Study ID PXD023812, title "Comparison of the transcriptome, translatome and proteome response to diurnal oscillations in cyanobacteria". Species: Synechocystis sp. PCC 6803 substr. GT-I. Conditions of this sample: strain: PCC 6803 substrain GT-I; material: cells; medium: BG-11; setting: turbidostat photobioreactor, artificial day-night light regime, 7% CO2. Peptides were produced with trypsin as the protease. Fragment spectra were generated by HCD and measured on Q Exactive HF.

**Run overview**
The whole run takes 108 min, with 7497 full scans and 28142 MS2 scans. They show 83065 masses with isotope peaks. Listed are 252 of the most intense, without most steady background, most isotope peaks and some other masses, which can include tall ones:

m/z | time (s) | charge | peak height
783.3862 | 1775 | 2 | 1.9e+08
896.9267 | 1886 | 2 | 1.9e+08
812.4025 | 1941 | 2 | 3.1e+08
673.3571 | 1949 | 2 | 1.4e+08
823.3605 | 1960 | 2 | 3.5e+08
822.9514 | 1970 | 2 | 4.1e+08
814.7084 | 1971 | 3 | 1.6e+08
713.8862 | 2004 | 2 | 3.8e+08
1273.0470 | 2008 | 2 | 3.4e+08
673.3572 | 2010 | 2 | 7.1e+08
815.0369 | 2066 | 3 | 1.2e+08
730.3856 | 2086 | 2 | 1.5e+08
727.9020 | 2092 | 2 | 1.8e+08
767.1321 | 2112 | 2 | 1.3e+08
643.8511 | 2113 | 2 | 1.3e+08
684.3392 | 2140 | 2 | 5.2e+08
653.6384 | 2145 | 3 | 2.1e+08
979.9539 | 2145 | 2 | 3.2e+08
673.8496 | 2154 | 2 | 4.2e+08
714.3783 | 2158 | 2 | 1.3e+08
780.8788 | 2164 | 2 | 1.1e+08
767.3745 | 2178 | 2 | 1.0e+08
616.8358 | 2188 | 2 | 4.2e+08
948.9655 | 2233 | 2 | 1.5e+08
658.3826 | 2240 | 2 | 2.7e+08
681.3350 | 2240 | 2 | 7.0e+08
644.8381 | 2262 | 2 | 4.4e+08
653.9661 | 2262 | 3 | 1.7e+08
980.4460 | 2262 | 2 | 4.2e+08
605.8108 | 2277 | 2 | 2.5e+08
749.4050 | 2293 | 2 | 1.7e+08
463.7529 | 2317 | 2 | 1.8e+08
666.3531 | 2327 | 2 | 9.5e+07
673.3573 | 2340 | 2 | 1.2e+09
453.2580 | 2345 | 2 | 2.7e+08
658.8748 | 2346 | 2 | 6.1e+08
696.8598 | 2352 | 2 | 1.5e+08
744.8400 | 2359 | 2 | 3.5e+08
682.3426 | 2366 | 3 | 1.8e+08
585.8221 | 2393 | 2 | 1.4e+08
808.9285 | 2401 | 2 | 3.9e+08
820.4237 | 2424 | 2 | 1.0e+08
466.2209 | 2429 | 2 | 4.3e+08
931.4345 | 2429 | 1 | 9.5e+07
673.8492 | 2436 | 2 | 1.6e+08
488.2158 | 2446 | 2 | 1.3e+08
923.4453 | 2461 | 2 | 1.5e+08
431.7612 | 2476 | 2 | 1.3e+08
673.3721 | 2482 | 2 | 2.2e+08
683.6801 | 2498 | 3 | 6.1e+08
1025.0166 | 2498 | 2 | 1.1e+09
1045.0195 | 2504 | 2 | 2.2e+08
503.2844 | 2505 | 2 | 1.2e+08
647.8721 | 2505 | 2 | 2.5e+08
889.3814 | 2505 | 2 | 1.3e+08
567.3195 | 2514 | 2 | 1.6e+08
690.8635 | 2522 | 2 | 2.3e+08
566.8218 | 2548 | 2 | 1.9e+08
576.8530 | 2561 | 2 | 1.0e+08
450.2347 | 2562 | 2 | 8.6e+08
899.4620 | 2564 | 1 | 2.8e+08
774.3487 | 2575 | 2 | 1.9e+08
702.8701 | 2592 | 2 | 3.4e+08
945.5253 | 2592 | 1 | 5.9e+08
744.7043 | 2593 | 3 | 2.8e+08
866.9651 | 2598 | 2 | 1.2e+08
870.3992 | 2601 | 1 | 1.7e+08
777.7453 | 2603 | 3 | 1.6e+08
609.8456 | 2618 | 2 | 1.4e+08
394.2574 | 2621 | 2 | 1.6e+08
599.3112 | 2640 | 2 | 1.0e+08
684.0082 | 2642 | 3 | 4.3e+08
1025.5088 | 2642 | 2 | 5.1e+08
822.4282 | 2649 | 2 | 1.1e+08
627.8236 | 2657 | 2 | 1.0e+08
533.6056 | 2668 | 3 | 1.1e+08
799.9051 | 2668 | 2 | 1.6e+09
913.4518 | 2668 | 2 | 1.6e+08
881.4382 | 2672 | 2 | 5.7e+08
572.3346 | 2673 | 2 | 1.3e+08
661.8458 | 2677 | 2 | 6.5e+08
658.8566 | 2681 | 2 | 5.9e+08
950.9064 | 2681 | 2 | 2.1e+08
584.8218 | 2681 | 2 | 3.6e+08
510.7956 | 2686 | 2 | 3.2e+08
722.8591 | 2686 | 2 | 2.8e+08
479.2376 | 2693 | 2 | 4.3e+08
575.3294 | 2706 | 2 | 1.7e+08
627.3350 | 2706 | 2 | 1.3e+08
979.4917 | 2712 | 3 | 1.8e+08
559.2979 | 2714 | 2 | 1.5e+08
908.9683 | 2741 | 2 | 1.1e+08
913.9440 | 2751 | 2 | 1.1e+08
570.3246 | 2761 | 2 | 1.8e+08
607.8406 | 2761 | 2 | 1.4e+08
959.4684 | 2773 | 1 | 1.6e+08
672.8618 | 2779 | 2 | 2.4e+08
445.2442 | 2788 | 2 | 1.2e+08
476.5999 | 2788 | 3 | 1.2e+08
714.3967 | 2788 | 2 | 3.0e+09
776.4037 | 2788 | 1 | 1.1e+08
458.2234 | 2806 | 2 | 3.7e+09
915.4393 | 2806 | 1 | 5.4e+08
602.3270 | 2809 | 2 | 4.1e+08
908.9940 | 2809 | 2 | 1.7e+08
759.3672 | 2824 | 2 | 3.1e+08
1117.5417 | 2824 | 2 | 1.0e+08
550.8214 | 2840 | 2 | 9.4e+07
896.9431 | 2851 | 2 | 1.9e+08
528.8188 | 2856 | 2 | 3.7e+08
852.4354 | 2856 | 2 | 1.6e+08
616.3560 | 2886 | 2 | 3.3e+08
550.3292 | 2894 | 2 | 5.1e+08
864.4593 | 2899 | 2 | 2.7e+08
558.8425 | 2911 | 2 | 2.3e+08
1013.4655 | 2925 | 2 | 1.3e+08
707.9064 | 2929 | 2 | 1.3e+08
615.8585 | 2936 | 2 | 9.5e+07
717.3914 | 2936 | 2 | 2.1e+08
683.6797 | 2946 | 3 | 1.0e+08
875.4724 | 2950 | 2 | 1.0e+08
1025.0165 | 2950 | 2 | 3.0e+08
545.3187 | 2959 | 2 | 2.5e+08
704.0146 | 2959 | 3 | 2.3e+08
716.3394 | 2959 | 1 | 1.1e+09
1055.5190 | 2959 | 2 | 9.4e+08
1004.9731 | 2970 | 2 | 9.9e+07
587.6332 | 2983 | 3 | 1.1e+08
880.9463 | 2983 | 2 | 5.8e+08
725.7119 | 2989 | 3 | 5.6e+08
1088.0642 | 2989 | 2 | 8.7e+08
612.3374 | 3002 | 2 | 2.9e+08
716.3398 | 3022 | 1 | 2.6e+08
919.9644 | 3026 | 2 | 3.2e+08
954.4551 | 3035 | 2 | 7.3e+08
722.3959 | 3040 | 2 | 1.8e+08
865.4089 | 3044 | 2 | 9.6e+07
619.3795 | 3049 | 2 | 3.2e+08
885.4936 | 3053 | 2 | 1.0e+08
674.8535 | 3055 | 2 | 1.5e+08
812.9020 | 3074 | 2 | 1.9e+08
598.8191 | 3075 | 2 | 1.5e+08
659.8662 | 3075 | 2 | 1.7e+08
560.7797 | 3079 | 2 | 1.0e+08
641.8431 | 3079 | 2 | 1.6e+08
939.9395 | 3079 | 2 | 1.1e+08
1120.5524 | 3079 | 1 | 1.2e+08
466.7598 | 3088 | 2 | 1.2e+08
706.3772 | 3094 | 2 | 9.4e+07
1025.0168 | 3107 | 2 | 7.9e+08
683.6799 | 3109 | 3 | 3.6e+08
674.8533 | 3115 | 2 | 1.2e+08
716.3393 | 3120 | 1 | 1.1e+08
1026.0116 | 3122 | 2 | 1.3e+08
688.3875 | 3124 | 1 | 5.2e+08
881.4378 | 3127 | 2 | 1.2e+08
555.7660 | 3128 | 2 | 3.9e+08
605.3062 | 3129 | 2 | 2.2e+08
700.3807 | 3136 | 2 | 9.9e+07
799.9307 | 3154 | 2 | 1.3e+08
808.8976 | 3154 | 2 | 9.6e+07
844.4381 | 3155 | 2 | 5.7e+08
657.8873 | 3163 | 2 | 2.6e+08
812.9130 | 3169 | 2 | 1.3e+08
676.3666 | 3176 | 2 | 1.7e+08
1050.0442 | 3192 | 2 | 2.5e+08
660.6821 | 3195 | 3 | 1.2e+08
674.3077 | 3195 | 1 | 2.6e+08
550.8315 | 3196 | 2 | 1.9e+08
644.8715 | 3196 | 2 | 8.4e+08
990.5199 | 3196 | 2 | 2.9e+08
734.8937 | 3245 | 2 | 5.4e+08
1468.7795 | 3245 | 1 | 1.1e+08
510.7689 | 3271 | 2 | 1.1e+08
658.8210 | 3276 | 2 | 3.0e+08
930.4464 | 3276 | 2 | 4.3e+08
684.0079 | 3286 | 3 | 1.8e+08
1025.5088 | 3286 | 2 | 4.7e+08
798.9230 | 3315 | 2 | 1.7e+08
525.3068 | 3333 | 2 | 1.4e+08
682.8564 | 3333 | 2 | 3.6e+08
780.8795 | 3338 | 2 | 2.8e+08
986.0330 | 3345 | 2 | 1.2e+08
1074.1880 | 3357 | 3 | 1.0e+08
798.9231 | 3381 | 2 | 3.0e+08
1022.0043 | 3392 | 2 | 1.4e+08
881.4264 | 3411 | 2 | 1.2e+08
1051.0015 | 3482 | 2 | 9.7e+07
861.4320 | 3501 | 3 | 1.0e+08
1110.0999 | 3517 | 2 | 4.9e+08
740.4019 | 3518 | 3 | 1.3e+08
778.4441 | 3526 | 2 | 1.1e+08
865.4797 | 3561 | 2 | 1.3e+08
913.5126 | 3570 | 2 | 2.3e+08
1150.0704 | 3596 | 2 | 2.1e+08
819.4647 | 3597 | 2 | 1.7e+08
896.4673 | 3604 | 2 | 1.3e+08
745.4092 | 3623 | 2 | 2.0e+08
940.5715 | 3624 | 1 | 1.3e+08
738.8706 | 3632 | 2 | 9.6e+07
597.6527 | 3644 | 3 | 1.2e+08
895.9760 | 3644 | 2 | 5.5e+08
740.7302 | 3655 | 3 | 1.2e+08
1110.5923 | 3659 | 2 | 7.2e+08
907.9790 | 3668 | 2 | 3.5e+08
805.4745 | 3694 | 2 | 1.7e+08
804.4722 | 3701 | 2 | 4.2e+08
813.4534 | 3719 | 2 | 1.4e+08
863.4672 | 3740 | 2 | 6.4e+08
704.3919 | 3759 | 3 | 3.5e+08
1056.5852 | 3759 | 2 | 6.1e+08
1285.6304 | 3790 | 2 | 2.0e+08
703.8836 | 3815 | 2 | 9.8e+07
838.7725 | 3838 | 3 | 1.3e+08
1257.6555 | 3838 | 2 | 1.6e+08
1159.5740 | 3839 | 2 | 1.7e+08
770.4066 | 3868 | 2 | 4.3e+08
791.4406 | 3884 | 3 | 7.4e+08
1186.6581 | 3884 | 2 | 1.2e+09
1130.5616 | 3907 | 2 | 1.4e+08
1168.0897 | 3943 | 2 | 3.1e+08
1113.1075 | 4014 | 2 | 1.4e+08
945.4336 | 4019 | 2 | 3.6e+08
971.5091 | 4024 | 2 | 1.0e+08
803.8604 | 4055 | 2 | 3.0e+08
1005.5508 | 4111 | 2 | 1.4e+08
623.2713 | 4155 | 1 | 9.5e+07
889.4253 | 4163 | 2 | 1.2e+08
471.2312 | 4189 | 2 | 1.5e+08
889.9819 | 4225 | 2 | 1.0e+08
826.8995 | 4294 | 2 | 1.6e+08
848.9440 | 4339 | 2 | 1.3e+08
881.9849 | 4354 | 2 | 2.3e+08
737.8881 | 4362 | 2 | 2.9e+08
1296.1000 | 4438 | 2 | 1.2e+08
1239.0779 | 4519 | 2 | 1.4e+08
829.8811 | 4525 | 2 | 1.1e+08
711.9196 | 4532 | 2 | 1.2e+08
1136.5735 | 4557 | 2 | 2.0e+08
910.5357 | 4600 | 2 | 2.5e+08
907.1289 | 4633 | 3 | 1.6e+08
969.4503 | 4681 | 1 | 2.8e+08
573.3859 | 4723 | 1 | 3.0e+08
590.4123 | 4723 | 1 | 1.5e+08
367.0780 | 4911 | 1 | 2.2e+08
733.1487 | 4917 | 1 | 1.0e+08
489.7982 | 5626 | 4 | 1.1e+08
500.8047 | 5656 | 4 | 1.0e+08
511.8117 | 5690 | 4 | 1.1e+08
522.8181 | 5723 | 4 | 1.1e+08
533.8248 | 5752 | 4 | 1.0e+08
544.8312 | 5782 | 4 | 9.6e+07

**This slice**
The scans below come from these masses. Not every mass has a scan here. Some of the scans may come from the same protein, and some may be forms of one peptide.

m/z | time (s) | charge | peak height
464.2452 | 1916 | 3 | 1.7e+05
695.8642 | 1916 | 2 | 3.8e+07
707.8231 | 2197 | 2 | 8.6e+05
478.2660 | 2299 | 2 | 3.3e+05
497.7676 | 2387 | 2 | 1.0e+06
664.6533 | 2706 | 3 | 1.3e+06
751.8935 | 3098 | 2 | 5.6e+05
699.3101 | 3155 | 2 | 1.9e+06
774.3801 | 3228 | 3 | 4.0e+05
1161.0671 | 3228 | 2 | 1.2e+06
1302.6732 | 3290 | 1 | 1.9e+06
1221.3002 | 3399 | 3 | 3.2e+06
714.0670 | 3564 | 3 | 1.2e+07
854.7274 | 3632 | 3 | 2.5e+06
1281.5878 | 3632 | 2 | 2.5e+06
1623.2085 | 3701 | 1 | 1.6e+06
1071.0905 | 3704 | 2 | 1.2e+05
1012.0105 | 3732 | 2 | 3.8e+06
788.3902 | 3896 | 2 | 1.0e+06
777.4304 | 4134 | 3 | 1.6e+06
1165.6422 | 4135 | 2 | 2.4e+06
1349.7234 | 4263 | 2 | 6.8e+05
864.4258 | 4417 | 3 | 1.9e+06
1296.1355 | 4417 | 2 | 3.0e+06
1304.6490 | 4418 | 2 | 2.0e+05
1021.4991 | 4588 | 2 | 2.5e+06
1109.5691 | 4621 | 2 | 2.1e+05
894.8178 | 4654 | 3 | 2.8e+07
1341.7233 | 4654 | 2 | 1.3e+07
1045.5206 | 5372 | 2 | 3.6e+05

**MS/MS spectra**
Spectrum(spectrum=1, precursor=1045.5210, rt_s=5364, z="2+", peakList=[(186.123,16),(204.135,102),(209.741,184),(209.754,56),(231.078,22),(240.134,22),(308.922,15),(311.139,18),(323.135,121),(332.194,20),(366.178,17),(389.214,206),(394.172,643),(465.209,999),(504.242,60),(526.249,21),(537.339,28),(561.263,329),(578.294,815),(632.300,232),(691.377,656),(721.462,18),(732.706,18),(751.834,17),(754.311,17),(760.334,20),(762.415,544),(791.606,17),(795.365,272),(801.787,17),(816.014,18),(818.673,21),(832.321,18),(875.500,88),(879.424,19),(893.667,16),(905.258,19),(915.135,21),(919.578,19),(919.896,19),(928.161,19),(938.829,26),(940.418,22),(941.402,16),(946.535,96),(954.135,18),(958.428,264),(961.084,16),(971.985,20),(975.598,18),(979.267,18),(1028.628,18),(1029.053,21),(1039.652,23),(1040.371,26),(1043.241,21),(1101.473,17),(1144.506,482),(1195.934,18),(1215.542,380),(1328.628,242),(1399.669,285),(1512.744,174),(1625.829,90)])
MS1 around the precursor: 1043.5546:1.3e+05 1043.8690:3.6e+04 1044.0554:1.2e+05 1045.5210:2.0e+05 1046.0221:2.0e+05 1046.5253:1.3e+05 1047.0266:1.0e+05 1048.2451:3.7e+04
Call: [Gln->pyro-Glu]-QNPAALLALAWYYAGDGQGK 0.99
Assigned peaks: 465.209 is b5; 578.294 is b6; 691.377 is b7; 394.172 is b4; 762.415 is b8; 1144.506 is y10; 1215.542 is y11; 561.263 is y6; 1399.669 is y13; 795.365 is y8; 958.428 is y9; 1328.628 is y12; 632.300 is y7; 389.214 is y4; 1512.744 is y14; 323.135 is b3; 204.135 is y2; 946.535 is b10; 1625.829 is y15; 875.500 is b9; 504.242 is y5; 537.339 is internal PAALLA; 940.418 is y9-18; 240.134 is internal PAA; 332.194 is y3; 366.178 is a4; 186.123 is y2-18; 941.402 is y9-17

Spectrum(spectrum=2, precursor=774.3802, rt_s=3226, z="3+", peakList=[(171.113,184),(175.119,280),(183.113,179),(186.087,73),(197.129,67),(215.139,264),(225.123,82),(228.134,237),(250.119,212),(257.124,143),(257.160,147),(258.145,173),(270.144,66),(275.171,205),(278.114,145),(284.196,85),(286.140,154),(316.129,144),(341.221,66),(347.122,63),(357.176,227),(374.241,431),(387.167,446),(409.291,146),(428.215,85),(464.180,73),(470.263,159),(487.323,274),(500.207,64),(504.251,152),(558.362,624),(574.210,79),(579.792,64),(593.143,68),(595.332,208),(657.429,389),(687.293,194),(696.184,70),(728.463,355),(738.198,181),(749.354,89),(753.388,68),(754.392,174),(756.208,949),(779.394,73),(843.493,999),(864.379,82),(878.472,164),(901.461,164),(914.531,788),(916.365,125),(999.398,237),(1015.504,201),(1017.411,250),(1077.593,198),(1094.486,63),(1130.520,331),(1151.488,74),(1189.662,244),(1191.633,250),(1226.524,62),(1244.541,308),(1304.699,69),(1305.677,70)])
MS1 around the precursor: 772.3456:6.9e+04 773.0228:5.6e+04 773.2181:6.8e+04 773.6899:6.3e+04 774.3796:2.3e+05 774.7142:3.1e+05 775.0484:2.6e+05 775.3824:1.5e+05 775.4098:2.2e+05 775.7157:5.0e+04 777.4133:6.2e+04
Call: AGQSDDLNDTLNYADAVAIVQK 0.99
Assigned peaks: 843.493 is y8; 914.531 is y9; 558.362 is y5; 374.241 is y3; 657.429 is y6; 728.463 is y7; 1244.541 is b12; 487.323 is y4; 215.139 is internal TL; 1017.411 is b10; 1191.633 is y11; 228.134 is internal LN; 999.398 is b10-18; 357.176 is internal ADAV; 250.119 is internal NY-28; 275.171 is y2; 1077.593 is y10; 687.293 is b7; 171.113 is internal AV; 258.145 is y2-17; 286.140 is internal DAV; 257.160 is y2-18; 278.114 is internal NY; 257.124 is b3; 916.365 is b9; 284.196 is internal VAI; 574.210 is b6; 186.087 is internal GQ; 464.180 is internal NYAD; 197.129 is internal TL-18; 341.221 is internal IVQ; 1226.524 is b12-18

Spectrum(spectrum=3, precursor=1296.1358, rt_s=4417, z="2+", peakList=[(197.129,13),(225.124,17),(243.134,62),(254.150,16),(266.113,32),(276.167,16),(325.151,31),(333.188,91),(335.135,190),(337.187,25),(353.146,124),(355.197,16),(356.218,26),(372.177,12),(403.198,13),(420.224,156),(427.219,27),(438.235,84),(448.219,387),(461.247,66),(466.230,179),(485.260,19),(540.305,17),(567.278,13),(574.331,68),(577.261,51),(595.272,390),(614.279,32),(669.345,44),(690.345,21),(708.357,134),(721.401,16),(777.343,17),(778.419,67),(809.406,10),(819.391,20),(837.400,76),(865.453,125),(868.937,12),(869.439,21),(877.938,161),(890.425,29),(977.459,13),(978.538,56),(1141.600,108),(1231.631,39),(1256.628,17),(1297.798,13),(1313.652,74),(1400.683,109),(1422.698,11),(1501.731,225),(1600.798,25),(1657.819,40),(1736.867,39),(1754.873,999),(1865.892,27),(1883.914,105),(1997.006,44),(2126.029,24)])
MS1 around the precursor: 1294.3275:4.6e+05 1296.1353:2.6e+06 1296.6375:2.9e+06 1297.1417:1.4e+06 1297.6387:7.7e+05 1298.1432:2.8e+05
Call: [Gln->pyro-Glu]-QGPSLELEPGVTSGDYLSGFLQGTR 0.99
Assigned peaks: 1754.873 is y17; 595.272 is b6; 448.219 is b5-18; 1501.731 is y14; 335.135 is b4-18; 466.230 is b5; 877.938 is y17^2+; 708.357 is b7; 865.453 is y8; 353.146 is b4; 1400.683 is y13; 1141.600 is y10; 1883.914 is y18; 333.188 is y3; 438.235 is a5; 837.400 is b8; 1313.652 is y12; 574.331 is y5; 778.419 is y7; 461.247 is y4; 243.134 is internal LE; 978.538 is y9; 577.261 is b6-18; 1997.006 is y19; 669.345 is internal PSLELE; 1657.819 is y16; 1736.867 is y17-18; 266.113 is b3; 325.151 is a4; 427.219 is internal PSLE; 1865.892 is y18-18; 356.218 is internal LEL; 1600.798 is y15; 2126.029 is y20; 869.439 is y17-18^2+ 13C; 690.345 is b7-18; 819.391 is b8-18; 485.260 is internal LELE; 540.305 is internal PSLEL; 1256.628 is y11; 225.124 is internal LE-18; 355.197 is internal GPSL; 721.401 is y6; 254.150 is internal PGV; 276.167 is y2; 567.278 is a6; 868.937 is y17-18^2+; 372.177 is internal ELE; 809.406 is a8

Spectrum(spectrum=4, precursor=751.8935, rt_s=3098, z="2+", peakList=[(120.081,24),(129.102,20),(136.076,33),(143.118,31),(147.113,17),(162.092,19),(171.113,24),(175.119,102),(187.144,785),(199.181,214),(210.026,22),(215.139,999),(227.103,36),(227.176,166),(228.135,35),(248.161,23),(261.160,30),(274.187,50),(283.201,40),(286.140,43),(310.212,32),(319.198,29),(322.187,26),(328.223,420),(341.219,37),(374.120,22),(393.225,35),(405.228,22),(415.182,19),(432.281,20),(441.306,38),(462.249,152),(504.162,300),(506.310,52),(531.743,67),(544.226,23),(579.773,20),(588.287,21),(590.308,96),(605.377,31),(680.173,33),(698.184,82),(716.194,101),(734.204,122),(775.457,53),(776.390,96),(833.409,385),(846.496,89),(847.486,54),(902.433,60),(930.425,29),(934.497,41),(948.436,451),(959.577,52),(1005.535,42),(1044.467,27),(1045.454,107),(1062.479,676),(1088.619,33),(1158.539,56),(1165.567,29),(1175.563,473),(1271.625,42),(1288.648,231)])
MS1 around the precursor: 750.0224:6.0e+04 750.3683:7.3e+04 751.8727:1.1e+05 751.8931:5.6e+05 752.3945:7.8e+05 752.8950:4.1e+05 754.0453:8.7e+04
Call: TIILNN[Deamidated]GWQGMVR 0.99
Assigned peaks: 215.139 is b2; 187.144 is a2; 1062.479 is y9; 1175.563 is y10; 948.436 is y8; 328.223 is b3; 833.409 is y7; 1288.648 is y11; 199.181 is internal II-28; 227.176 is internal II; 462.249 is y4; 1045.454 is y9-17; 175.119 is y1; 776.390 is y6; 590.308 is y5; 531.743 is y9^2+; 1158.539 is y10-17; 274.187 is y2; 1271.625 is y11-17; 441.306 is b4; 341.219 is internal ILN; 228.135 is internal LN; 310.212 is b3-18; 405.228 is y3; 588.287 is y10^2+; 579.773 is y10-17^2+

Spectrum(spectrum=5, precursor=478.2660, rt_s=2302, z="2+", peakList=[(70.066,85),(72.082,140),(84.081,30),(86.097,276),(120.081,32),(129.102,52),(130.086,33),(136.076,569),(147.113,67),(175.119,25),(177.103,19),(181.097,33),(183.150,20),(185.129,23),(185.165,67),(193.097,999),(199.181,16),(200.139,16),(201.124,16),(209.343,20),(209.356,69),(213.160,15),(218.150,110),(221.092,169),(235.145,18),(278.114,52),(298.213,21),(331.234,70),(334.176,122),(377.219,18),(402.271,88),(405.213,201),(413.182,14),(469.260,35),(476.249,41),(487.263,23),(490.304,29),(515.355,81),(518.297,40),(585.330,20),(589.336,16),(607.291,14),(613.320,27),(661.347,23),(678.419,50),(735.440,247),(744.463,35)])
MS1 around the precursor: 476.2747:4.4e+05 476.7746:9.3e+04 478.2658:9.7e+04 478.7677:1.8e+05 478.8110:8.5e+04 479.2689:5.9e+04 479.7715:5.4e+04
Call: GYGYLAIAK 0.99
Assigned peaks: 193.097 is a2; 136.076 is immonium Y; 86.097 is immonium L/I; 735.440 is y7; 405.213 is internal GYLA; 221.092 is b2; 334.176 is internal GYL; 218.150 is y2; 402.271 is y4; 515.355 is y5; 331.234 is y3; 147.113 is y1; 278.114 is b3; 129.102 is y1-18; 678.419 is y6; 469.260 is precursor-18^2+; 130.086 is y1-17; 84.081 is immonium K-17; 185.129 is internal LA; 298.213 is internal LAI; 200.139 is y2-18; 201.124 is y2-17; 607.291 is b6-18

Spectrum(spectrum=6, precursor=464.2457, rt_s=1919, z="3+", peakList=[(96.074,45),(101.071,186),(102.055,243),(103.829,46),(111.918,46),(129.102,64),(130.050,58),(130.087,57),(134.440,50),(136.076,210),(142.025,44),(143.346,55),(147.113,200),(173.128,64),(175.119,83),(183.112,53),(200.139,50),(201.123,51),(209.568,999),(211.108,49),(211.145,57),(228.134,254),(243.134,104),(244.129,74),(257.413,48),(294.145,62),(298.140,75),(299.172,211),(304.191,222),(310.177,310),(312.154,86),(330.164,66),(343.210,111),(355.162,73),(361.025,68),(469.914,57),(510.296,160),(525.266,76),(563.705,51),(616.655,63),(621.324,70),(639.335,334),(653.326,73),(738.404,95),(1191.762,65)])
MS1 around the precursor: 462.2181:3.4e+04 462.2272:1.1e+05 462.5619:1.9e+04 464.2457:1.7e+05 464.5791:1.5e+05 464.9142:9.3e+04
Call: VQAPEQVETVYK 0.99
Assigned peaks: 639.335 is y5; 310.177 is y2; 228.134 is b2; 102.055 is immonium E; 299.172 is b3; 136.076 is immonium Y; 147.113 is y1; 101.071 is immonium Q; 510.296 is y4; 738.404 is y6; 312.154 is internal VET-18; 525.266 is b5; 298.140 is internal APE; 653.326 is b6; 355.162 is internal PEQ; 621.324 is y5-18; 330.164 is internal VET; 129.102 is y1-18; 130.087 is y1-17; 200.139 is a2; 211.108 is b2-17

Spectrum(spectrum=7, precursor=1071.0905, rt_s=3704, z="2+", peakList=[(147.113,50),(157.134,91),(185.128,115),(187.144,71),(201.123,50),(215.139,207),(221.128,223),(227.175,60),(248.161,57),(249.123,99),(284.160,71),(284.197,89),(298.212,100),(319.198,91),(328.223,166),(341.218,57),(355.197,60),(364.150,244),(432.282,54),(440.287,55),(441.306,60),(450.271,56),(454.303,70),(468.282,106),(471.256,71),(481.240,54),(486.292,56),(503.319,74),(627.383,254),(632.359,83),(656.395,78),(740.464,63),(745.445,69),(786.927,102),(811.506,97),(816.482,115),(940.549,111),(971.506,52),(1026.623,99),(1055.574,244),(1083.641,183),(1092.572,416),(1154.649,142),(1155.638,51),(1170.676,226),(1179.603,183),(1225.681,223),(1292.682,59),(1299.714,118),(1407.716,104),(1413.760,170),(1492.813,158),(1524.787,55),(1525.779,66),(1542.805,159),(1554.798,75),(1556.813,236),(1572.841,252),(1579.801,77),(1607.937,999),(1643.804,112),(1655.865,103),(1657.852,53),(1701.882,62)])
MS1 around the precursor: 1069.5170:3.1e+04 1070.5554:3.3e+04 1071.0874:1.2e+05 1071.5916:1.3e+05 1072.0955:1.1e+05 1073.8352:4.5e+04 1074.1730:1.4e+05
Call: AILSTLQ[Deamidated]NESGPIALEALATK 0.90 or AILSTLQN[Deamidated]ESGPIALEALATK 0.05
Assigned peaks under the best match: 1170.676 is y12; 1083.641 is y11; 1413.760 is y14; 1542.805 is y15; 1299.714 is y13; 185.128 is b2; 816.482 is y8; 468.282 is b5-18; 298.212 is b3; 1026.623 is y10; 319.198 is y3; 157.134 is a2; 632.359 is y6; 503.319 is y5; 745.445 is y7; 1525.779 is y15-17; 355.197 is internal SGPI; 248.161 is y2; 486.292 is b5; 1524.787 is y15-18; 432.282 is y4; 971.506 is b9; 147.113 is y1

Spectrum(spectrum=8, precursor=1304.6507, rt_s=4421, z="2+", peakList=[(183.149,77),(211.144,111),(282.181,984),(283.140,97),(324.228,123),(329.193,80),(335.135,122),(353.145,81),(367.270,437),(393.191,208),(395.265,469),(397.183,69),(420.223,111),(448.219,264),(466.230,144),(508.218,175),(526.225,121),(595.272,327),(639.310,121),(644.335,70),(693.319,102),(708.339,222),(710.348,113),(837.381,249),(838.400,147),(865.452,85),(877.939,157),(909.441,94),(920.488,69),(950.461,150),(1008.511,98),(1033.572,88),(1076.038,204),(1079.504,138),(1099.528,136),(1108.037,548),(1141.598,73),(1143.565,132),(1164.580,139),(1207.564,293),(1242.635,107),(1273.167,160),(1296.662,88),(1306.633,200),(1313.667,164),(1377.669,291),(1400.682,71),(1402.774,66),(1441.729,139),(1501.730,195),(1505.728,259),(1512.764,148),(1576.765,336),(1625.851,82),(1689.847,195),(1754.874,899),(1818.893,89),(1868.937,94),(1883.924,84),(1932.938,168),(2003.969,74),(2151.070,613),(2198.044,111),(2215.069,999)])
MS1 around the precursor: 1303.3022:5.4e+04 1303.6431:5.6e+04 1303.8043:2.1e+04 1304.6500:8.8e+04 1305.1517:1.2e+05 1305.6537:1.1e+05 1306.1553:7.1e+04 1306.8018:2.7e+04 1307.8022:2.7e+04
Compared with scan 3, this peptide measures about 17.03 Da heavier. The peaks in common include that scan's y8, y10, y12, y13, y14, y17, y17^2+ and y18. Shifted by that mass: scan 3's b3 to 283.140.
Call: QGPSLELEPGVTSGDYLSGFLQGTR 0.90
Assigned peaks: 1754.874 is y17; 595.272 is b6-17; 1501.730 is y14; 1313.667 is y12; 877.939 is y17^2+; 466.230 is b5-17; 1008.511 is b10; 283.140 is b3; 865.452 is y8; 1883.924 is y18; 353.145 is b4-17; 1141.598 is y10; 1400.682 is y13

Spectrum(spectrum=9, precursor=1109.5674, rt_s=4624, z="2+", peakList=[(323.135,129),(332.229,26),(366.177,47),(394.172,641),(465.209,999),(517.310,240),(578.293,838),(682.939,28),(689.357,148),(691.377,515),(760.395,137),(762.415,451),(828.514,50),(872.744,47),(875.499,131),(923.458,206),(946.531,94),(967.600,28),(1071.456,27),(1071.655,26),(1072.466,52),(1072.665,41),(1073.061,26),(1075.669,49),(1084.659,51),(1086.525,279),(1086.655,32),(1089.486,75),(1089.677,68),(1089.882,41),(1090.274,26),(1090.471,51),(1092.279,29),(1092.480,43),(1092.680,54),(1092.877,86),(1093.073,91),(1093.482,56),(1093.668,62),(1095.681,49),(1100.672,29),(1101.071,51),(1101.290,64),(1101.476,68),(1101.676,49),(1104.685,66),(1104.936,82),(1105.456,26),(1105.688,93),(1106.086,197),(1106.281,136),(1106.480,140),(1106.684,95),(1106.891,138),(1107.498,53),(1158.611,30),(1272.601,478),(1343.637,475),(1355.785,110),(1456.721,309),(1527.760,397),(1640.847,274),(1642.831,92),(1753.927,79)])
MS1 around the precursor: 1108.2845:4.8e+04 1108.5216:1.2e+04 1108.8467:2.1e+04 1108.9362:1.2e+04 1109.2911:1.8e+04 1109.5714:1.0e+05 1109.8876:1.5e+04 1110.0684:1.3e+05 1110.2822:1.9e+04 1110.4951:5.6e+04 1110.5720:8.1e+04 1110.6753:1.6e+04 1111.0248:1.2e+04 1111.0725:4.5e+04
Compared with scan 1, this peptide measures about 128.09 Da heavier. Shared peaks include scan 1's b3, b4, b5, b6, b7, b8, b9 and b10. Moved by the same mass: that scan's y2 to 332.229 (y3 here), y4 to 517.310 (y5 here), y6 to 689.357 (y7 here), y7 to 760.395 (y8 here), y8 to 923.458 (y9 here).
Call: [Gln->pyro-Glu]-QNPAALLALAWYYAGDGQGKK 0.99
Assigned peaks: 465.209 is b5; 578.293 is b6; 394.172 is b4; 691.377 is b7; 1272.601 is y11; 1343.637 is y12; 762.415 is b8; 1527.760 is y14; 1456.721 is y13; 1086.525 is y10; 1640.847 is y15; 517.310 is y5; 923.458 is y9; 689.357 is y7; 760.395 is y8; 875.499 is b9; 323.135 is b3; 946.531 is b10; 1753.927 is y16; 366.177 is a4; 332.229 is y3

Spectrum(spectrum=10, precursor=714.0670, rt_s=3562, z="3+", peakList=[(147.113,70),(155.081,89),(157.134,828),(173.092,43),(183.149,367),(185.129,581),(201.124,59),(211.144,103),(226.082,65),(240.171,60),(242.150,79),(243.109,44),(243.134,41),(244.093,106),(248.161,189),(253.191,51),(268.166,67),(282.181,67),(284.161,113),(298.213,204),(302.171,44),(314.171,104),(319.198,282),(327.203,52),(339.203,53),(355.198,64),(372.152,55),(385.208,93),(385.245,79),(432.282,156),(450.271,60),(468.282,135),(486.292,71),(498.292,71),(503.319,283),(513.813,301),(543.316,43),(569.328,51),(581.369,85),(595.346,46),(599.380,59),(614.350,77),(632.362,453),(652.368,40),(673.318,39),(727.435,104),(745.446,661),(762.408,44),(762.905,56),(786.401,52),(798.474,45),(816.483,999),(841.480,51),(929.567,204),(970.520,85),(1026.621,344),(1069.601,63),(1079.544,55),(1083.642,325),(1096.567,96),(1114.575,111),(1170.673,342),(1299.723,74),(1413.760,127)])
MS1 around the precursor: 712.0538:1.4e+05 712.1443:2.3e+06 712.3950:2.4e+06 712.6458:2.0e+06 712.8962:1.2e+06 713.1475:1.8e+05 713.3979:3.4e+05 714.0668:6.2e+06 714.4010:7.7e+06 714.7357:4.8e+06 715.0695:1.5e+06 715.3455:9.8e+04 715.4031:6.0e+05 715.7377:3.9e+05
Relative to scan 7, this peptide measures about 0.99 Da lighter. Shared peaks include that scan's y6, y7, y8, y10, y11, y12, y13 and y14. Shifted by that mass: scan 7's b9 to 970.520.
Call: AILSTLQNESGPIALEALATK 0.99
Assigned peaks: 816.483 is y8; 157.134 is a2; 745.446 is y7; 185.129 is b2; 632.362 is y6; 183.149 is internal PI-28; 1026.621 is y10; 1170.673 is y12; 1083.642 is y11; 513.813 is y10^2+; 503.319 is y5; 319.198 is y3; 298.213 is b3; 929.567 is y9; 248.161 is y2; 432.282 is y4; 468.282 is b5-18; 1413.760 is y14; 1114.575 is b11; 244.093 is internal NE; 314.171 is internal ALE; 727.435 is b7; 211.144 is internal PI; 1096.567 is b11-18; 385.208 is internal ALEA; 155.081 is internal GP; 581.369 is b6-18; 970.520 is b9; 385.245 is b4; 242.150 is internal LQ; 614.350 is y6-18; 1299.723 is y13; 486.292 is b5; 147.113 is y1; 282.181 is internal PIA; 268.166 is internal GPI; 226.082 is internal NE-18; 355.198 is internal SGPI; 201.124 is internal LS; 599.380 is b6; 762.905 is y15-17^2+; 372.152 is internal QNE; 339.203 is internal GPIA; 841.480 is b8; 595.346 is internal PIALEA; 798.474 is y8-18; 762.408 is y15-18^2+; 243.109 is internal QN; 302.171 is y3-17; 173.092 is internal AT; 243.134 is internal LE

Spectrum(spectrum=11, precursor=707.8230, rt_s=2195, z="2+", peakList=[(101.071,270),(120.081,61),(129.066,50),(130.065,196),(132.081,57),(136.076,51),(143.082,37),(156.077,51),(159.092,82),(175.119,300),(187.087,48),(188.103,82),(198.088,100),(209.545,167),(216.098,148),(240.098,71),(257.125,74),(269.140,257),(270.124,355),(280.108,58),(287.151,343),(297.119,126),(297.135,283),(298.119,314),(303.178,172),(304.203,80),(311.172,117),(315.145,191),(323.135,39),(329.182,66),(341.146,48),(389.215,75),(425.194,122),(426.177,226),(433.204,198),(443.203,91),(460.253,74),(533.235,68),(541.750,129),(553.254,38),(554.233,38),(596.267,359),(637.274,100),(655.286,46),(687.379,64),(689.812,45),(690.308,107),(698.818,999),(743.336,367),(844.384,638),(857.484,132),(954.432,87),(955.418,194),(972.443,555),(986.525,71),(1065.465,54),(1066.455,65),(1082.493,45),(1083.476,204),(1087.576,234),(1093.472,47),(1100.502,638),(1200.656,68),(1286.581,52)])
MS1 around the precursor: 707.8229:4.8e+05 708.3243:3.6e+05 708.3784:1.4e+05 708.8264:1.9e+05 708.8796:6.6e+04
Call: QWQQTFYEER 0.99
Assigned peaks: 698.818 is precursor-18^2+; 844.384 is y6; 1100.502 is y8; 972.443 is y7; 743.336 is y5; 596.267 is y4; 287.151 is a2; 298.119 is b2-17; 175.119 is y1; 297.135 is b2-18; 101.071 is a1; 426.177 is b3-17; 1083.476 is y8-17; 433.204 is y3; 955.418 is y7-17; 315.145 is b2; 541.750 is y8-18^2+; 425.194 is b3-18; 443.203 is b3; 954.432 is y7-18; 159.092 is immonium W; 257.125 is internal QQ; 120.081 is immonium F; 1286.581 is y9; 136.076 is immonium Y; 1093.472 is b8-18; 655.286 is b5-17; 1082.493 is y8-18; 553.254 is b4-18; 554.233 is b4-17
Another precursor seems to contribute: NTITEGINLANQK (2+, m/z 708.38): 216.098 is b2; 329.182 is b3; 389.215 is y3; 460.253 is y4; 687.379 is y6; 857.484 is y8; 986.525 is y9; 1087.576 is y10; 1200.656 is y11

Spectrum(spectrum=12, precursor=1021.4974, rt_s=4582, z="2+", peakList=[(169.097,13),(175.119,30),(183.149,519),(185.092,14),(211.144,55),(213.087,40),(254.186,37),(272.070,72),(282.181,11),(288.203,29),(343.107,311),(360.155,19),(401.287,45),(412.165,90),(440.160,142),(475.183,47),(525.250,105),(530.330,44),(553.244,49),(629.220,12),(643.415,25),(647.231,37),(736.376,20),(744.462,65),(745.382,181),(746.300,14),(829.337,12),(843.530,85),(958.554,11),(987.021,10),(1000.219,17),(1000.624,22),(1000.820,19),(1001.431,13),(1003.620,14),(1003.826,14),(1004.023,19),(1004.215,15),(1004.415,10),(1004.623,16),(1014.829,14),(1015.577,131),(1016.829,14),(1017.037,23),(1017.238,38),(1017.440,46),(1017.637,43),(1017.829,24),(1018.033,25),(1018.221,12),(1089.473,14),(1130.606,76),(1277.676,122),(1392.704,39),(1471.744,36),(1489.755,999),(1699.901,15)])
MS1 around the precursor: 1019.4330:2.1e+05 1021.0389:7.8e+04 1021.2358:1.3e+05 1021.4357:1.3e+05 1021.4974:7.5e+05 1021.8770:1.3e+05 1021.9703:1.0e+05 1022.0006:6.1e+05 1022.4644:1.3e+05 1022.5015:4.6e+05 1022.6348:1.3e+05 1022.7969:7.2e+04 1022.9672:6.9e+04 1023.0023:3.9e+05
Call: C[Carbamidomethyl]Q[Ammonia-loss]APIPDFDGDVTLEILR 0.75
Assigned peaks: 1489.755 is y13; 183.149 is internal PI-28; 343.107 is b3; 745.382 is y13^2+; 440.160 is b4; 1015.577 is y9; 1277.676 is y11; 525.250 is a5; 412.165 is a4; 843.530 is y7; 1130.606 is y10; 272.070 is b2; 744.462 is y6; 211.144 is internal PI; 553.244 is b5; 475.183 is internal PDFD; 401.287 is y3; 530.330 is y4; 213.087 is internal PD; 1392.704 is y12; 647.231 is internal PDFDGD; 1471.744 is y13-18; 175.119 is y1; 288.203 is y2; 643.415 is y5; 736.376 is y13-18^2+; 360.155 is internal PDF; 1699.901 is y15; 185.092 is internal PD-28; 169.097 is internal AP; 282.181 is internal API; 958.554 is y8

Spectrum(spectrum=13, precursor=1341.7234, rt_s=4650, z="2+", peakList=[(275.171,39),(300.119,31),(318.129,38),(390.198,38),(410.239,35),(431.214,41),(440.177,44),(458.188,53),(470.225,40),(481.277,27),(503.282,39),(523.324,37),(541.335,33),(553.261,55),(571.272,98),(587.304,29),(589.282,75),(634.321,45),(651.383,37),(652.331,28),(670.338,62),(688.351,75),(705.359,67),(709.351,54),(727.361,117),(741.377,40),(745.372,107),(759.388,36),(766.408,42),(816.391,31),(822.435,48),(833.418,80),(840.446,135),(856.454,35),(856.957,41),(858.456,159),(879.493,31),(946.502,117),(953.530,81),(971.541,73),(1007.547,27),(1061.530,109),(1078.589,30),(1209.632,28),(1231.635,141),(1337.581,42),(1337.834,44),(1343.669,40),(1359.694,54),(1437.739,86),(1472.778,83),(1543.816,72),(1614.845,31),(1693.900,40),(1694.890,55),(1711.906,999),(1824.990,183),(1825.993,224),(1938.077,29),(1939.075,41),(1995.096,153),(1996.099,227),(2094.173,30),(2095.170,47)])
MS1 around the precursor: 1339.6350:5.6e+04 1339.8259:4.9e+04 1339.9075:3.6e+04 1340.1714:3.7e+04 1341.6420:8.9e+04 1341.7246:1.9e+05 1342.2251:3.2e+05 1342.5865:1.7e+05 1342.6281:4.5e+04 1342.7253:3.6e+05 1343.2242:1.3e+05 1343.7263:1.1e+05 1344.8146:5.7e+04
Call: TSELSAVGLLPAALQGIDIQAMLDGAK 0.99
Assigned peaks: 1711.906 is y17; 1996.099 is y20 13C; 1825.993 is y18 13C; 1824.990 is y18; 858.456 is b9; 1995.096 is y20; 1231.635 is y12; 840.446 is b9-18; 727.361 is b8-18; 946.502 is y9; 1061.530 is y10; 745.372 is b8; 571.272 is b6-18; 1472.778 is y14; 953.530 is b10-18; 833.418 is y8; 589.282 is b6; 688.351 is b7; 971.541 is b10; 1543.816 is y15; 705.359 is y7; 670.338 is b7-18; 1694.890 is y17-17; 1359.694 is y13; 2095.170 is y21 13C; 634.321 is y6; 856.957 is y17^2+ 13C; 1939.075 is y19 13C; 431.214 is b4; 1693.900 is y17-18; 275.171 is y3; 503.282 is y5; 318.129 is b3; 390.198 is y4; 856.454 is y17^2+; 1614.845 is y16; 300.119 is b3-18; 816.391 is y8-17; 2094.173 is y21; 1938.077 is y19; 481.277 is internal PAALQ

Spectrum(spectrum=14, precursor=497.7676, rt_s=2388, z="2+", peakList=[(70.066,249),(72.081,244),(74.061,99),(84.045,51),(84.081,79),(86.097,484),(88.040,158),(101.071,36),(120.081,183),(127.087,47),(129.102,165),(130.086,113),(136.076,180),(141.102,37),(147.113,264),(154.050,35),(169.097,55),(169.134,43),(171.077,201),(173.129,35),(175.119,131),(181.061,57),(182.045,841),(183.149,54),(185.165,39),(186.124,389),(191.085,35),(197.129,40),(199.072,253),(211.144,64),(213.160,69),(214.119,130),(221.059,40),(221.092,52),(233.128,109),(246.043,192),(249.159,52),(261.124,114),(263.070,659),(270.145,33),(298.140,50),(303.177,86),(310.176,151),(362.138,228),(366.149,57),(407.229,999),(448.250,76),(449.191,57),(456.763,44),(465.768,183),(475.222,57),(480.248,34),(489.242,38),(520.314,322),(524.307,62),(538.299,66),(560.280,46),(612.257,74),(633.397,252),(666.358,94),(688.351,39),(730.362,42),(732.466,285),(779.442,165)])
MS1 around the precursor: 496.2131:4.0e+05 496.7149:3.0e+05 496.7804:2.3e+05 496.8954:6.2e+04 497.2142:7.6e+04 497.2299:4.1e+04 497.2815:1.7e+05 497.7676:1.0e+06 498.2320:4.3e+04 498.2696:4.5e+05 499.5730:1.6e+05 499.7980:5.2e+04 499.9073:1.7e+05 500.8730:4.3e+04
Call: DM[Oxidation]VILPYK 0.99
Assigned peaks: 407.229 is y3; 263.070 is b2; 86.097 is immonium L/I; 520.314 is y4; 732.466 is y6; 147.113 is y1; 199.072 is b2-64; 633.397 is y5; 70.066 is immonium P; 72.081 is immonium V; 362.138 is b3; 465.768 is precursor-64^2+; 136.076 is immonium Y; 129.102 is y1-18; 88.040 is a1; 310.176 is y2; 261.124 is internal PY; 130.086 is y1-17; 233.128 is internal PY-28; 84.081 is immonium K-17; 213.160 is internal VI; 211.144 is internal LP; 524.307 is b5-64; 475.222 is b4; 183.149 is internal LP-28; 298.140 is b3-64; 185.165 is internal VI-28

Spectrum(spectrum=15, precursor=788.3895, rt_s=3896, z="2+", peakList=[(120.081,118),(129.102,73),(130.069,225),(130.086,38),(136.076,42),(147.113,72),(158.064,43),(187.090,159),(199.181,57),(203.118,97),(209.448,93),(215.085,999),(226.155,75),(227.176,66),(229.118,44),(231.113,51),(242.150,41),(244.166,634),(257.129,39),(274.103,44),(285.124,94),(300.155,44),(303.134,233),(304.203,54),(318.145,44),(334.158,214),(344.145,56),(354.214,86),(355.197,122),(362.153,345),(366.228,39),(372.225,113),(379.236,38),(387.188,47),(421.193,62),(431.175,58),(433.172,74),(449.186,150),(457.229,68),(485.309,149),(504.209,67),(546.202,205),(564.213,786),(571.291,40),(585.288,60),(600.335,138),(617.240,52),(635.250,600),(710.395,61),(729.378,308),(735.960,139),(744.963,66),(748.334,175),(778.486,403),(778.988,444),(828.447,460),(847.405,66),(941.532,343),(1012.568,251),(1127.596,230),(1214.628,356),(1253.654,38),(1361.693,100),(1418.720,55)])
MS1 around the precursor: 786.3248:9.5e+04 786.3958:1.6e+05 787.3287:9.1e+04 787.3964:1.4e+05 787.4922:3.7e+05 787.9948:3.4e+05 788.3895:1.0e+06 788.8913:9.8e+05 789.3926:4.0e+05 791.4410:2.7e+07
Call: [Delta:H(2)C(2)]-MGFSDALVEDLQPK 0.85
Assigned peaks: 215.085 is b2; 564.213 is b5; 244.166 is y2; 635.250 is b6; 828.447 is y7; 1214.628 is y11; 362.153 is b3; 941.532 is y8; 729.378 is y6; 1012.568 is y9; 1127.596 is y10; 130.069 is a1; 334.158 is a3; 546.202 is b5-18; 748.334 is b7; 187.090 is a2; 449.186 is b4; 485.309 is y4; 600.335 is y5; 355.197 is y3-17; 120.081 is immonium F; 372.225 is y3; 1361.693 is y12; 354.214 is y3-18; 226.155 is y2-18; 129.102 is y1-18; 147.113 is y1; 457.229 is internal LVED; 847.405 is b8; 421.193 is a4; 431.175 is b4-18; 344.145 is b3-18; 1418.720 is y13; 617.240 is b6-18; 387.188 is internal SDAL; 274.103 is internal SDA; 300.155 is internal DAL; 229.118 is internal VE; 158.064 is b1; 242.150 is internal LQ; 130.086 is y1-17

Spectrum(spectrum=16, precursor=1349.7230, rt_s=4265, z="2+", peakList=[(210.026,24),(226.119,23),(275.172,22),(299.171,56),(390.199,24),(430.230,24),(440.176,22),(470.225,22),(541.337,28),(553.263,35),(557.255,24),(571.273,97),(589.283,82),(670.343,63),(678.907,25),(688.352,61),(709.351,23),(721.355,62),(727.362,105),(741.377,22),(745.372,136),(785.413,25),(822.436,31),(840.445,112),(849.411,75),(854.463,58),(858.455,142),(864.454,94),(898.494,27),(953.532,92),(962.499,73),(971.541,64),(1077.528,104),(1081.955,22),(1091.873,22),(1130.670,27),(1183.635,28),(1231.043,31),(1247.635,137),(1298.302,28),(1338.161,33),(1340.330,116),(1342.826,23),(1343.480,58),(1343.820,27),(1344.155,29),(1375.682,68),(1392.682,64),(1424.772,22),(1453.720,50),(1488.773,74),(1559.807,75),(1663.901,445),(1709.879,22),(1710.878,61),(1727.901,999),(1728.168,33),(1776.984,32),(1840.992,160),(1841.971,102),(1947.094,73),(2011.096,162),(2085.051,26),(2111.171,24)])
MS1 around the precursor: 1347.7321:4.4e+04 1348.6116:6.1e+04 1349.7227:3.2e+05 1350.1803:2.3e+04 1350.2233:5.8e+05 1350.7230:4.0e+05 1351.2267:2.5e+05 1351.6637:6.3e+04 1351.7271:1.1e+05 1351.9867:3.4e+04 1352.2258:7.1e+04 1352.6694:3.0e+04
Relative to scan 13, this peptide measures about 16.00 Da heavier. Recurring here: that scan's b6, b7, b8, b9, b10, y3 and y4. Shifted by that mass: that scan's y7 to 721.355, y8 to 849.411, y9 to 962.499, y10 to 1077.528, y12 to 1247.635.
Call: TSELSAVGLLPAALQGIDIQAM[Oxidation]LDGAK 0.99
Assigned peaks: 1727.901 is y17; 1663.901 is y17-64; 2011.096 is y20; 1840.992 is y18; 858.455 is b9; 1247.635 is y12; 745.372 is b8; 840.445 is b9-18; 727.362 is b8-18; 1077.528 is y10; 571.273 is b6-18; 864.454 is y17^2+; 953.532 is b10-18; 589.283 is b6; 1559.807 is y15; 849.411 is y8; 1488.773 is y14; 1947.094 is y20-64; 962.499 is y9; 1375.682 is y13; 971.541 is b10; 670.343 is b7-18; 721.355 is y7; 1710.878 is y17-17; 688.352 is b7; 299.171 is internal LQG; 1776.984 is y18-64; 1183.635 is y12-64; 898.494 is y9-64; 785.413 is y8-64; 390.199 is y4; 1424.772 is y14-64; 275.172 is y3; 1709.879 is y17-18

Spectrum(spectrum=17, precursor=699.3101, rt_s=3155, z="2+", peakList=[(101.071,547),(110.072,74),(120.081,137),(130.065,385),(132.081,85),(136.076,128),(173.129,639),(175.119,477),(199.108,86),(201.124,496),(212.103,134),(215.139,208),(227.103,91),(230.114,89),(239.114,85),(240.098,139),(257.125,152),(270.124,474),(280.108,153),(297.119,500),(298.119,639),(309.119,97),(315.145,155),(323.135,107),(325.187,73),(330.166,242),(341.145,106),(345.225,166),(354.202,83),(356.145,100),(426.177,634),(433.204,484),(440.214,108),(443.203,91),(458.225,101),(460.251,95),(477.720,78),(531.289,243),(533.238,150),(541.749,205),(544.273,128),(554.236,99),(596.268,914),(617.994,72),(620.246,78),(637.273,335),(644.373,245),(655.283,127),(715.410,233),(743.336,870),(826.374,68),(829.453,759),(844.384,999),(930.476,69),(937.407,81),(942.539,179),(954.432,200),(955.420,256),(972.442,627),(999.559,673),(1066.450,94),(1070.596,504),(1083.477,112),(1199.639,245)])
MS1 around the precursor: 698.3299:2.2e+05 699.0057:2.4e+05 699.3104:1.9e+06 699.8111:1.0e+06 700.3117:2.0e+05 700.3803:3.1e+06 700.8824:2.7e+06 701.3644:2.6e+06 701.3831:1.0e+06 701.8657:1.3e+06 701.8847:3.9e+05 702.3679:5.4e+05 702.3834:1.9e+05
Compared with scan 11, the neutral mass is about 17.03 Da lighter. Shared peaks include scan 11's y1, y3, y4, y5, y6 and y7. Moved by the same mass: scan 11's b2 to 298.119, b3 to 426.177.
Call: [Gln->pyro-Glu]-QWQQTFYEER 0.99
Assigned peaks: 844.384 is y6; 596.268 is y4; 743.336 is y5; 298.119 is b2; 426.177 is b3; 972.442 is y7; 101.071 is immonium Q; 433.204 is y3; 175.119 is y1; 270.124 is a2; 637.273 is b5-18; 955.420 is y7-17; 541.749 is y8-18^2+; 954.432 is y7-18; 315.145 is internal WQ; 280.108 is b2-18; 257.125 is internal QQ; 120.081 is immonium F; 212.103 is internal QT-18; 136.076 is immonium Y; 655.283 is b5; 1083.477 is y8-17; 554.236 is b4; 443.203 is internal WQQ; 230.114 is internal QT; 477.720 is y7-18^2+; 826.374 is y6-18

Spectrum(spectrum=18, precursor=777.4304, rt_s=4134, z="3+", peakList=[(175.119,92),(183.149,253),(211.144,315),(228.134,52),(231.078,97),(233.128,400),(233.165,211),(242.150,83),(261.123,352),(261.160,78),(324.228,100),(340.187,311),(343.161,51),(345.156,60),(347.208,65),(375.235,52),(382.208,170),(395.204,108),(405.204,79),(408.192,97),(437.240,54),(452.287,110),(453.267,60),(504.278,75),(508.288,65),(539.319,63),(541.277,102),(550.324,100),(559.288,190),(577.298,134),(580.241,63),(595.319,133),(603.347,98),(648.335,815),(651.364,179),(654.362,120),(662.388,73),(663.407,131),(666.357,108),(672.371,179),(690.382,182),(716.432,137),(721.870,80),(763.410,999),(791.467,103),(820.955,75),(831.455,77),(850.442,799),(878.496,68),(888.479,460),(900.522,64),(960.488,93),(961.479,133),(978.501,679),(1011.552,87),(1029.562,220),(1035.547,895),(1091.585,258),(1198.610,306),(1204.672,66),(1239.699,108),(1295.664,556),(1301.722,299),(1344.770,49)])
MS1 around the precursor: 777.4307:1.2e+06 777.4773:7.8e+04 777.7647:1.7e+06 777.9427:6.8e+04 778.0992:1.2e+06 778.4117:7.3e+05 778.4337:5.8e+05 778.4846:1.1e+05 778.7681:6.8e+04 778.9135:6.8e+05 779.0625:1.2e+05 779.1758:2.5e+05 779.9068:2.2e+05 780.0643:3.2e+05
Call: IGGFTTLPLEPLLQSPASLGYR 0.99
Assigned peaks: 763.410 is y7; 850.442 is y8; 978.501 is y9; 211.144 is internal LP; 340.187 is internal PLE; 1301.722 is y12; 1091.585 is y10; 183.149 is internal LP-28; 1029.562 is b10; 559.288 is b6-18; 690.382 is b7; 651.364 is y12^2+; 672.371 is b7-18; 382.208 is y7^2+; 577.298 is b6; 595.319 is y5; 961.479 is y9-17; 663.407 is internal PLEPLL; 452.287 is internal PLLQ; 1239.699 is b12; 395.204 is y3; 666.357 is y6; 324.228 is internal LPL; 550.324 is internal PLEPL; 960.488 is y9-18; 175.119 is y1; 1011.552 is b10-18; 242.150 is internal LQ; 820.955 is y15^2+; 662.388 is a7; 1204.672 is y11; 508.288 is y4; 900.522 is b9; 539.319 is internal PLLQS; 453.267 is internal LPLE; 437.240 is internal PLEP; 228.134 is b3; 343.161 is internal SPAS
Another precursor seems to contribute: LFPYFGDLVESLR (2+, m/z 778.41): 261.160 is b2; 375.235 is y3; 504.278 is y4; 603.347 is y5; 716.432 is y6; 831.455 is y7; 888.479 is y8; 1035.547 is y9; 1198.610 is y10; 1295.664 is y11

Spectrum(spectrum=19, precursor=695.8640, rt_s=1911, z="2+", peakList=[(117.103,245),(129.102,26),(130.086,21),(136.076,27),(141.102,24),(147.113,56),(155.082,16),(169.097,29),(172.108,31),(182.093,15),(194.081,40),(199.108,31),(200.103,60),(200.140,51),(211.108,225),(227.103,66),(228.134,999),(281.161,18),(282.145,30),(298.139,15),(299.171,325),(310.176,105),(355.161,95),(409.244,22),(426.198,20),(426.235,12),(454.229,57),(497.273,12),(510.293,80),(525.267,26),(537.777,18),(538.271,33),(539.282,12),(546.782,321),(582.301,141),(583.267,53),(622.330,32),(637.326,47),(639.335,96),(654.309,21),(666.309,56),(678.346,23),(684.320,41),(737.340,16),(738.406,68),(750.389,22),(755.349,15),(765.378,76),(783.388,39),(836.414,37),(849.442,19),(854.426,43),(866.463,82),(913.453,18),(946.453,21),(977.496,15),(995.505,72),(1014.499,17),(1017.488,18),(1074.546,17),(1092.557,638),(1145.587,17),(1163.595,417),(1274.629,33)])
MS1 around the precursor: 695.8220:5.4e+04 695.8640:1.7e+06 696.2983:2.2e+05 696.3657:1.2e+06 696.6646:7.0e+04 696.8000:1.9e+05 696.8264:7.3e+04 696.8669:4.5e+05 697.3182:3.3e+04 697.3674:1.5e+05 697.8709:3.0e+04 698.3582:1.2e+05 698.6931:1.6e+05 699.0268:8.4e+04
The same neutral mass as scan 6, in a different charge state and at about the same time. Recurring here: that scan's b2, b3, b5, y1, y2, y4, y5 and y6.
Call: VQAPEQVETVYK 0.99
Assigned peaks: 228.134 is b2; 1092.557 is y9; 1163.595 is y10; 299.171 is b3; 546.782 is y9^2+; 211.108 is b2-17; 582.301 is y10^2+; 310.176 is y2; 639.335 is y5; 355.161 is internal PEQ; 866.463 is y7; 510.293 is y4; 995.505 is y8; 738.406 is y6; 227.103 is internal PE; 200.103 is internal QA; 454.229 is internal PEQV; 147.113 is y1; 200.140 is a2; 637.326 is y11-18^2+; 684.320 is internal PEQVET; 1274.629 is y11-17; 538.271 is y9-17^2+; 172.108 is internal QA-28; 199.108 is internal PE-28; 282.145 is b3-17; 169.097 is internal AP; 136.076 is immonium Y; 129.102 is y1-18; 525.267 is b5; 141.102 is internal AP-28; 409.244 is y3; 130.086 is y1-17; 426.198 is internal QAPE; 849.442 is y7-17; 537.777 is y9-18^2+; 281.161 is b3-18; 1145.587 is y10-18; 1074.546 is y9-18; 298.139 is internal APE; 977.496 is y8-18; 497.273 is a5

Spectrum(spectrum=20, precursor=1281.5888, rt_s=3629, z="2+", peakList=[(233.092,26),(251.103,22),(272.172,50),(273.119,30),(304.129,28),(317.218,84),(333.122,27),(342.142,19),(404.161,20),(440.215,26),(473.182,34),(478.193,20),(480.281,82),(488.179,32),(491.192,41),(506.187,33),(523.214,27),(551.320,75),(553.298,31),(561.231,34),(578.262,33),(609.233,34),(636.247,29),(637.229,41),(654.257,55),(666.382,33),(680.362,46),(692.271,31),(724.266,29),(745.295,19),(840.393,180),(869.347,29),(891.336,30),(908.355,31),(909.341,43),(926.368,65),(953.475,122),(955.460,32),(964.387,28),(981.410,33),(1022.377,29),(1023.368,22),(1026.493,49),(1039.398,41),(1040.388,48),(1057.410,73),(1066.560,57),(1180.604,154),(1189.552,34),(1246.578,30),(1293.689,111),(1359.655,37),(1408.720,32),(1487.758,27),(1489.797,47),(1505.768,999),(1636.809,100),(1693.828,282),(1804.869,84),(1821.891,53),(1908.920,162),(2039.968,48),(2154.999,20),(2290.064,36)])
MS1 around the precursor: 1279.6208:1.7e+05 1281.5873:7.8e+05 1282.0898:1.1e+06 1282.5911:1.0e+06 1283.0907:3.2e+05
Call: YSASNMSQGMPDINLLC[Carbamidomethyl]EAYGIK 0.99
Assigned peaks: 1505.768 is y13; 1693.828 is y15; 840.393 is y7; 1908.920 is y17; 1180.604 is y10; 953.475 is y8; 1293.689 is y11; 1636.809 is y14; 1804.869 is y16-17; 317.218 is y3; 480.281 is y4; 551.320 is y5; 1057.410 is b10; 926.368 is b9; 1066.560 is y9; 654.257 is b6; 1821.891 is y16; 1040.388 is b10-17; 2039.968 is y18; 680.362 is y6; 909.341 is b9-17; 637.229 is b6-17; 1039.398 is b10-18; 506.187 is b5-17; 666.382 is internal PDINLL; 1408.720 is y12; 908.355 is b9-18; 553.298 is internal PDINL; 273.119 is internal ASN; 636.247 is b6-18; 724.266 is b7-17; 869.347 is b8; 304.129 is b3-18; 1487.758 is y13-18; 523.214 is b5; 333.122 is internal SNM; 233.092 is b2-18; 440.215 is internal PDIN; 251.103 is b2; 404.161 is internal ASNM

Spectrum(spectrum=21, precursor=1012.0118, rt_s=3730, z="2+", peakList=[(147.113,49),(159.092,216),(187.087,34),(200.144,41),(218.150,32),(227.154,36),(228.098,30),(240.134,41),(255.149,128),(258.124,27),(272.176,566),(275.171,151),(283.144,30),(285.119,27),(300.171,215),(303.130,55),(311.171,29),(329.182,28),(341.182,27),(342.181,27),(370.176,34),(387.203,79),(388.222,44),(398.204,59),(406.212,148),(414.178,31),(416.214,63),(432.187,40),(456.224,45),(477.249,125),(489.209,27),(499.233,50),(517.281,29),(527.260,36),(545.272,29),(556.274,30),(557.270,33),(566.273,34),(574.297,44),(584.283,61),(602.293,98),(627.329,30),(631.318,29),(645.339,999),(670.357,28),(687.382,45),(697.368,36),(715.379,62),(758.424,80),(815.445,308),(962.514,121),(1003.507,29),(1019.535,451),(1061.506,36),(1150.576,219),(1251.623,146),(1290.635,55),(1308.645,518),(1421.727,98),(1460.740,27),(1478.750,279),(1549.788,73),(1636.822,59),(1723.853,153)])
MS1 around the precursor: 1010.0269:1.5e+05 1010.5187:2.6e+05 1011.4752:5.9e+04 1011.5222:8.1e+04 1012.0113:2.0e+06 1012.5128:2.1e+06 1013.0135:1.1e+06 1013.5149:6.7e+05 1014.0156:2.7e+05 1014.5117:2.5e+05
Call: WISSAGLGTMGFGLPAAMGAK 0.99
Assigned peaks: 645.339 is y7; 272.176 is a2; 1308.645 is y14; 1019.535 is y11; 815.445 is y9; 1478.750 is y16; 1150.576 is y12; 159.092 is immonium W; 300.171 is b2; 1723.853 is y19; 275.171 is y3; 406.212 is y4; 1251.623 is y13; 477.249 is y5; 962.514 is y10; 1421.727 is y15; 602.293 is b6; 758.424 is y8; 387.203 is b3; 1549.788 is y17; 715.379 is b7; 584.283 is b6-18; 1636.822 is y18; 1290.635 is y14-18; 303.130 is internal SSAG; 499.233 is internal PAAMGA; 147.113 is y1; 687.382 is a7; 456.224 is b4-18; 574.297 is a6; 240.134 is internal PAA; 527.260 is b5-18; 697.368 is b7-18; 1061.506 is b11; 218.150 is y2; 517.281 is a5; 1003.507 is precursor-17^2+; 545.272 is b5; 329.182 is internal SAGL; 1460.740 is y16-18

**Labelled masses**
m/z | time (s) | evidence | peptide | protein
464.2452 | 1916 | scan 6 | VQAPEQVETVYK | pgi
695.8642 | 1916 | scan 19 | VQAPEQVETVYK | pgi
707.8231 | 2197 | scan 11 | QWQQTFYEER | ilvG
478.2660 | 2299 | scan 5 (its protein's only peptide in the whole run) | GYGYLAIAK | Sll0994 protein (P73131) (rests on one peptide)
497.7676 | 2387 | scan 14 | DM[Oxidation]VILPYK | pgi
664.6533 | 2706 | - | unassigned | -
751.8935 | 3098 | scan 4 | TIILNN[Deamidated]GWQGMVR | ilvG
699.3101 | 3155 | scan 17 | [Gln->pyro-Glu]-QWQQTFYEER | ilvG
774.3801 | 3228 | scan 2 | AGQSDDLNDTLNYADAVAIVQK | folB
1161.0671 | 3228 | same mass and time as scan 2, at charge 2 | AGQSDDLNDTLNYADAVAIVQK | folB
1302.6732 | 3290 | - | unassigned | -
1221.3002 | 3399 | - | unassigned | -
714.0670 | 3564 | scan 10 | AILSTLQNESGPIALEALATK | pgi
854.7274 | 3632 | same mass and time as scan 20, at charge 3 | YSASNMSQGMPDINLLC[Carbamidomethyl]EAYGIK | ilvG
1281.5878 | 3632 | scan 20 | YSASNMSQGMPDINLLC[Carbamidomethyl]EAYGIK | ilvG
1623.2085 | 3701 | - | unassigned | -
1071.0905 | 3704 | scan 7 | AILSTLQ[Deamidated]NESGPIALEALATK (site uncertain) | pgi
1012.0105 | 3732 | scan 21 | WISSAGLGTMGFGLPAAMGAK | ilvG
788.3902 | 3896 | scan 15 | [Delta:H(2)C(2)]-MGFSDALVEDLQPK | pgi
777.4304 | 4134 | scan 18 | IGGFTTLPLEPLLQSPASLGYR | sll1967
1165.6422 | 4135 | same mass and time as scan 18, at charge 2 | IGGFTTLPLEPLLQSPASLGYR | sll1967
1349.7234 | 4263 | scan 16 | TSELSAVGLLPAALQGIDIQAM[Oxidation]LDGAK | pgi
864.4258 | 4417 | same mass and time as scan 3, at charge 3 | [Gln->pyro-Glu]-QGPSLELEPGVTSGDYLSGFLQGTR | pgi
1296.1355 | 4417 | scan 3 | [Gln->pyro-Glu]-QGPSLELEPGVTSGDYLSGFLQGTR | pgi
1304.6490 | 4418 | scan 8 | QGPSLELEPGVTSGDYLSGFLQGTR | pgi
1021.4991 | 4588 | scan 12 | C[Carbamidomethyl]Q[Ammonia-loss]APIPDFDGDVTLEILR (uncertain) | folB, if the peptide is right
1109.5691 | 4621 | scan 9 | [Gln->pyro-Glu]-QNPAALLALAWYYAGDGQGKK | pgi
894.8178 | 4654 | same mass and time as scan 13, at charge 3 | TSELSAVGLLPAALQGIDIQAMLDGAK | pgi
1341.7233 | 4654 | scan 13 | TSELSAVGLLPAALQGIDIQAMLDGAK | pgi
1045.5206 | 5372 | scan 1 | [Gln->pyro-Glu]-QNPAALLALAWYYAGDGQGK | pgi

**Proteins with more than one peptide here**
- Scans 1, 3, 6, 7, 8, 9, 10, 13, 14, 15, 16 and 19: 8 peptides of Glucose-6-phosphate isomerase (pgi, P52983). These scans cover residues 29-42, 241-267, 280-308, 378-402 and 469-501 of its 531 residues.
- Scans 4, 11, 17, 20 and 21: 4 peptides of Acetolactate synthase (ilvG, P73913). These scans cover residues 432-452 and 488-533 of its 621 residues.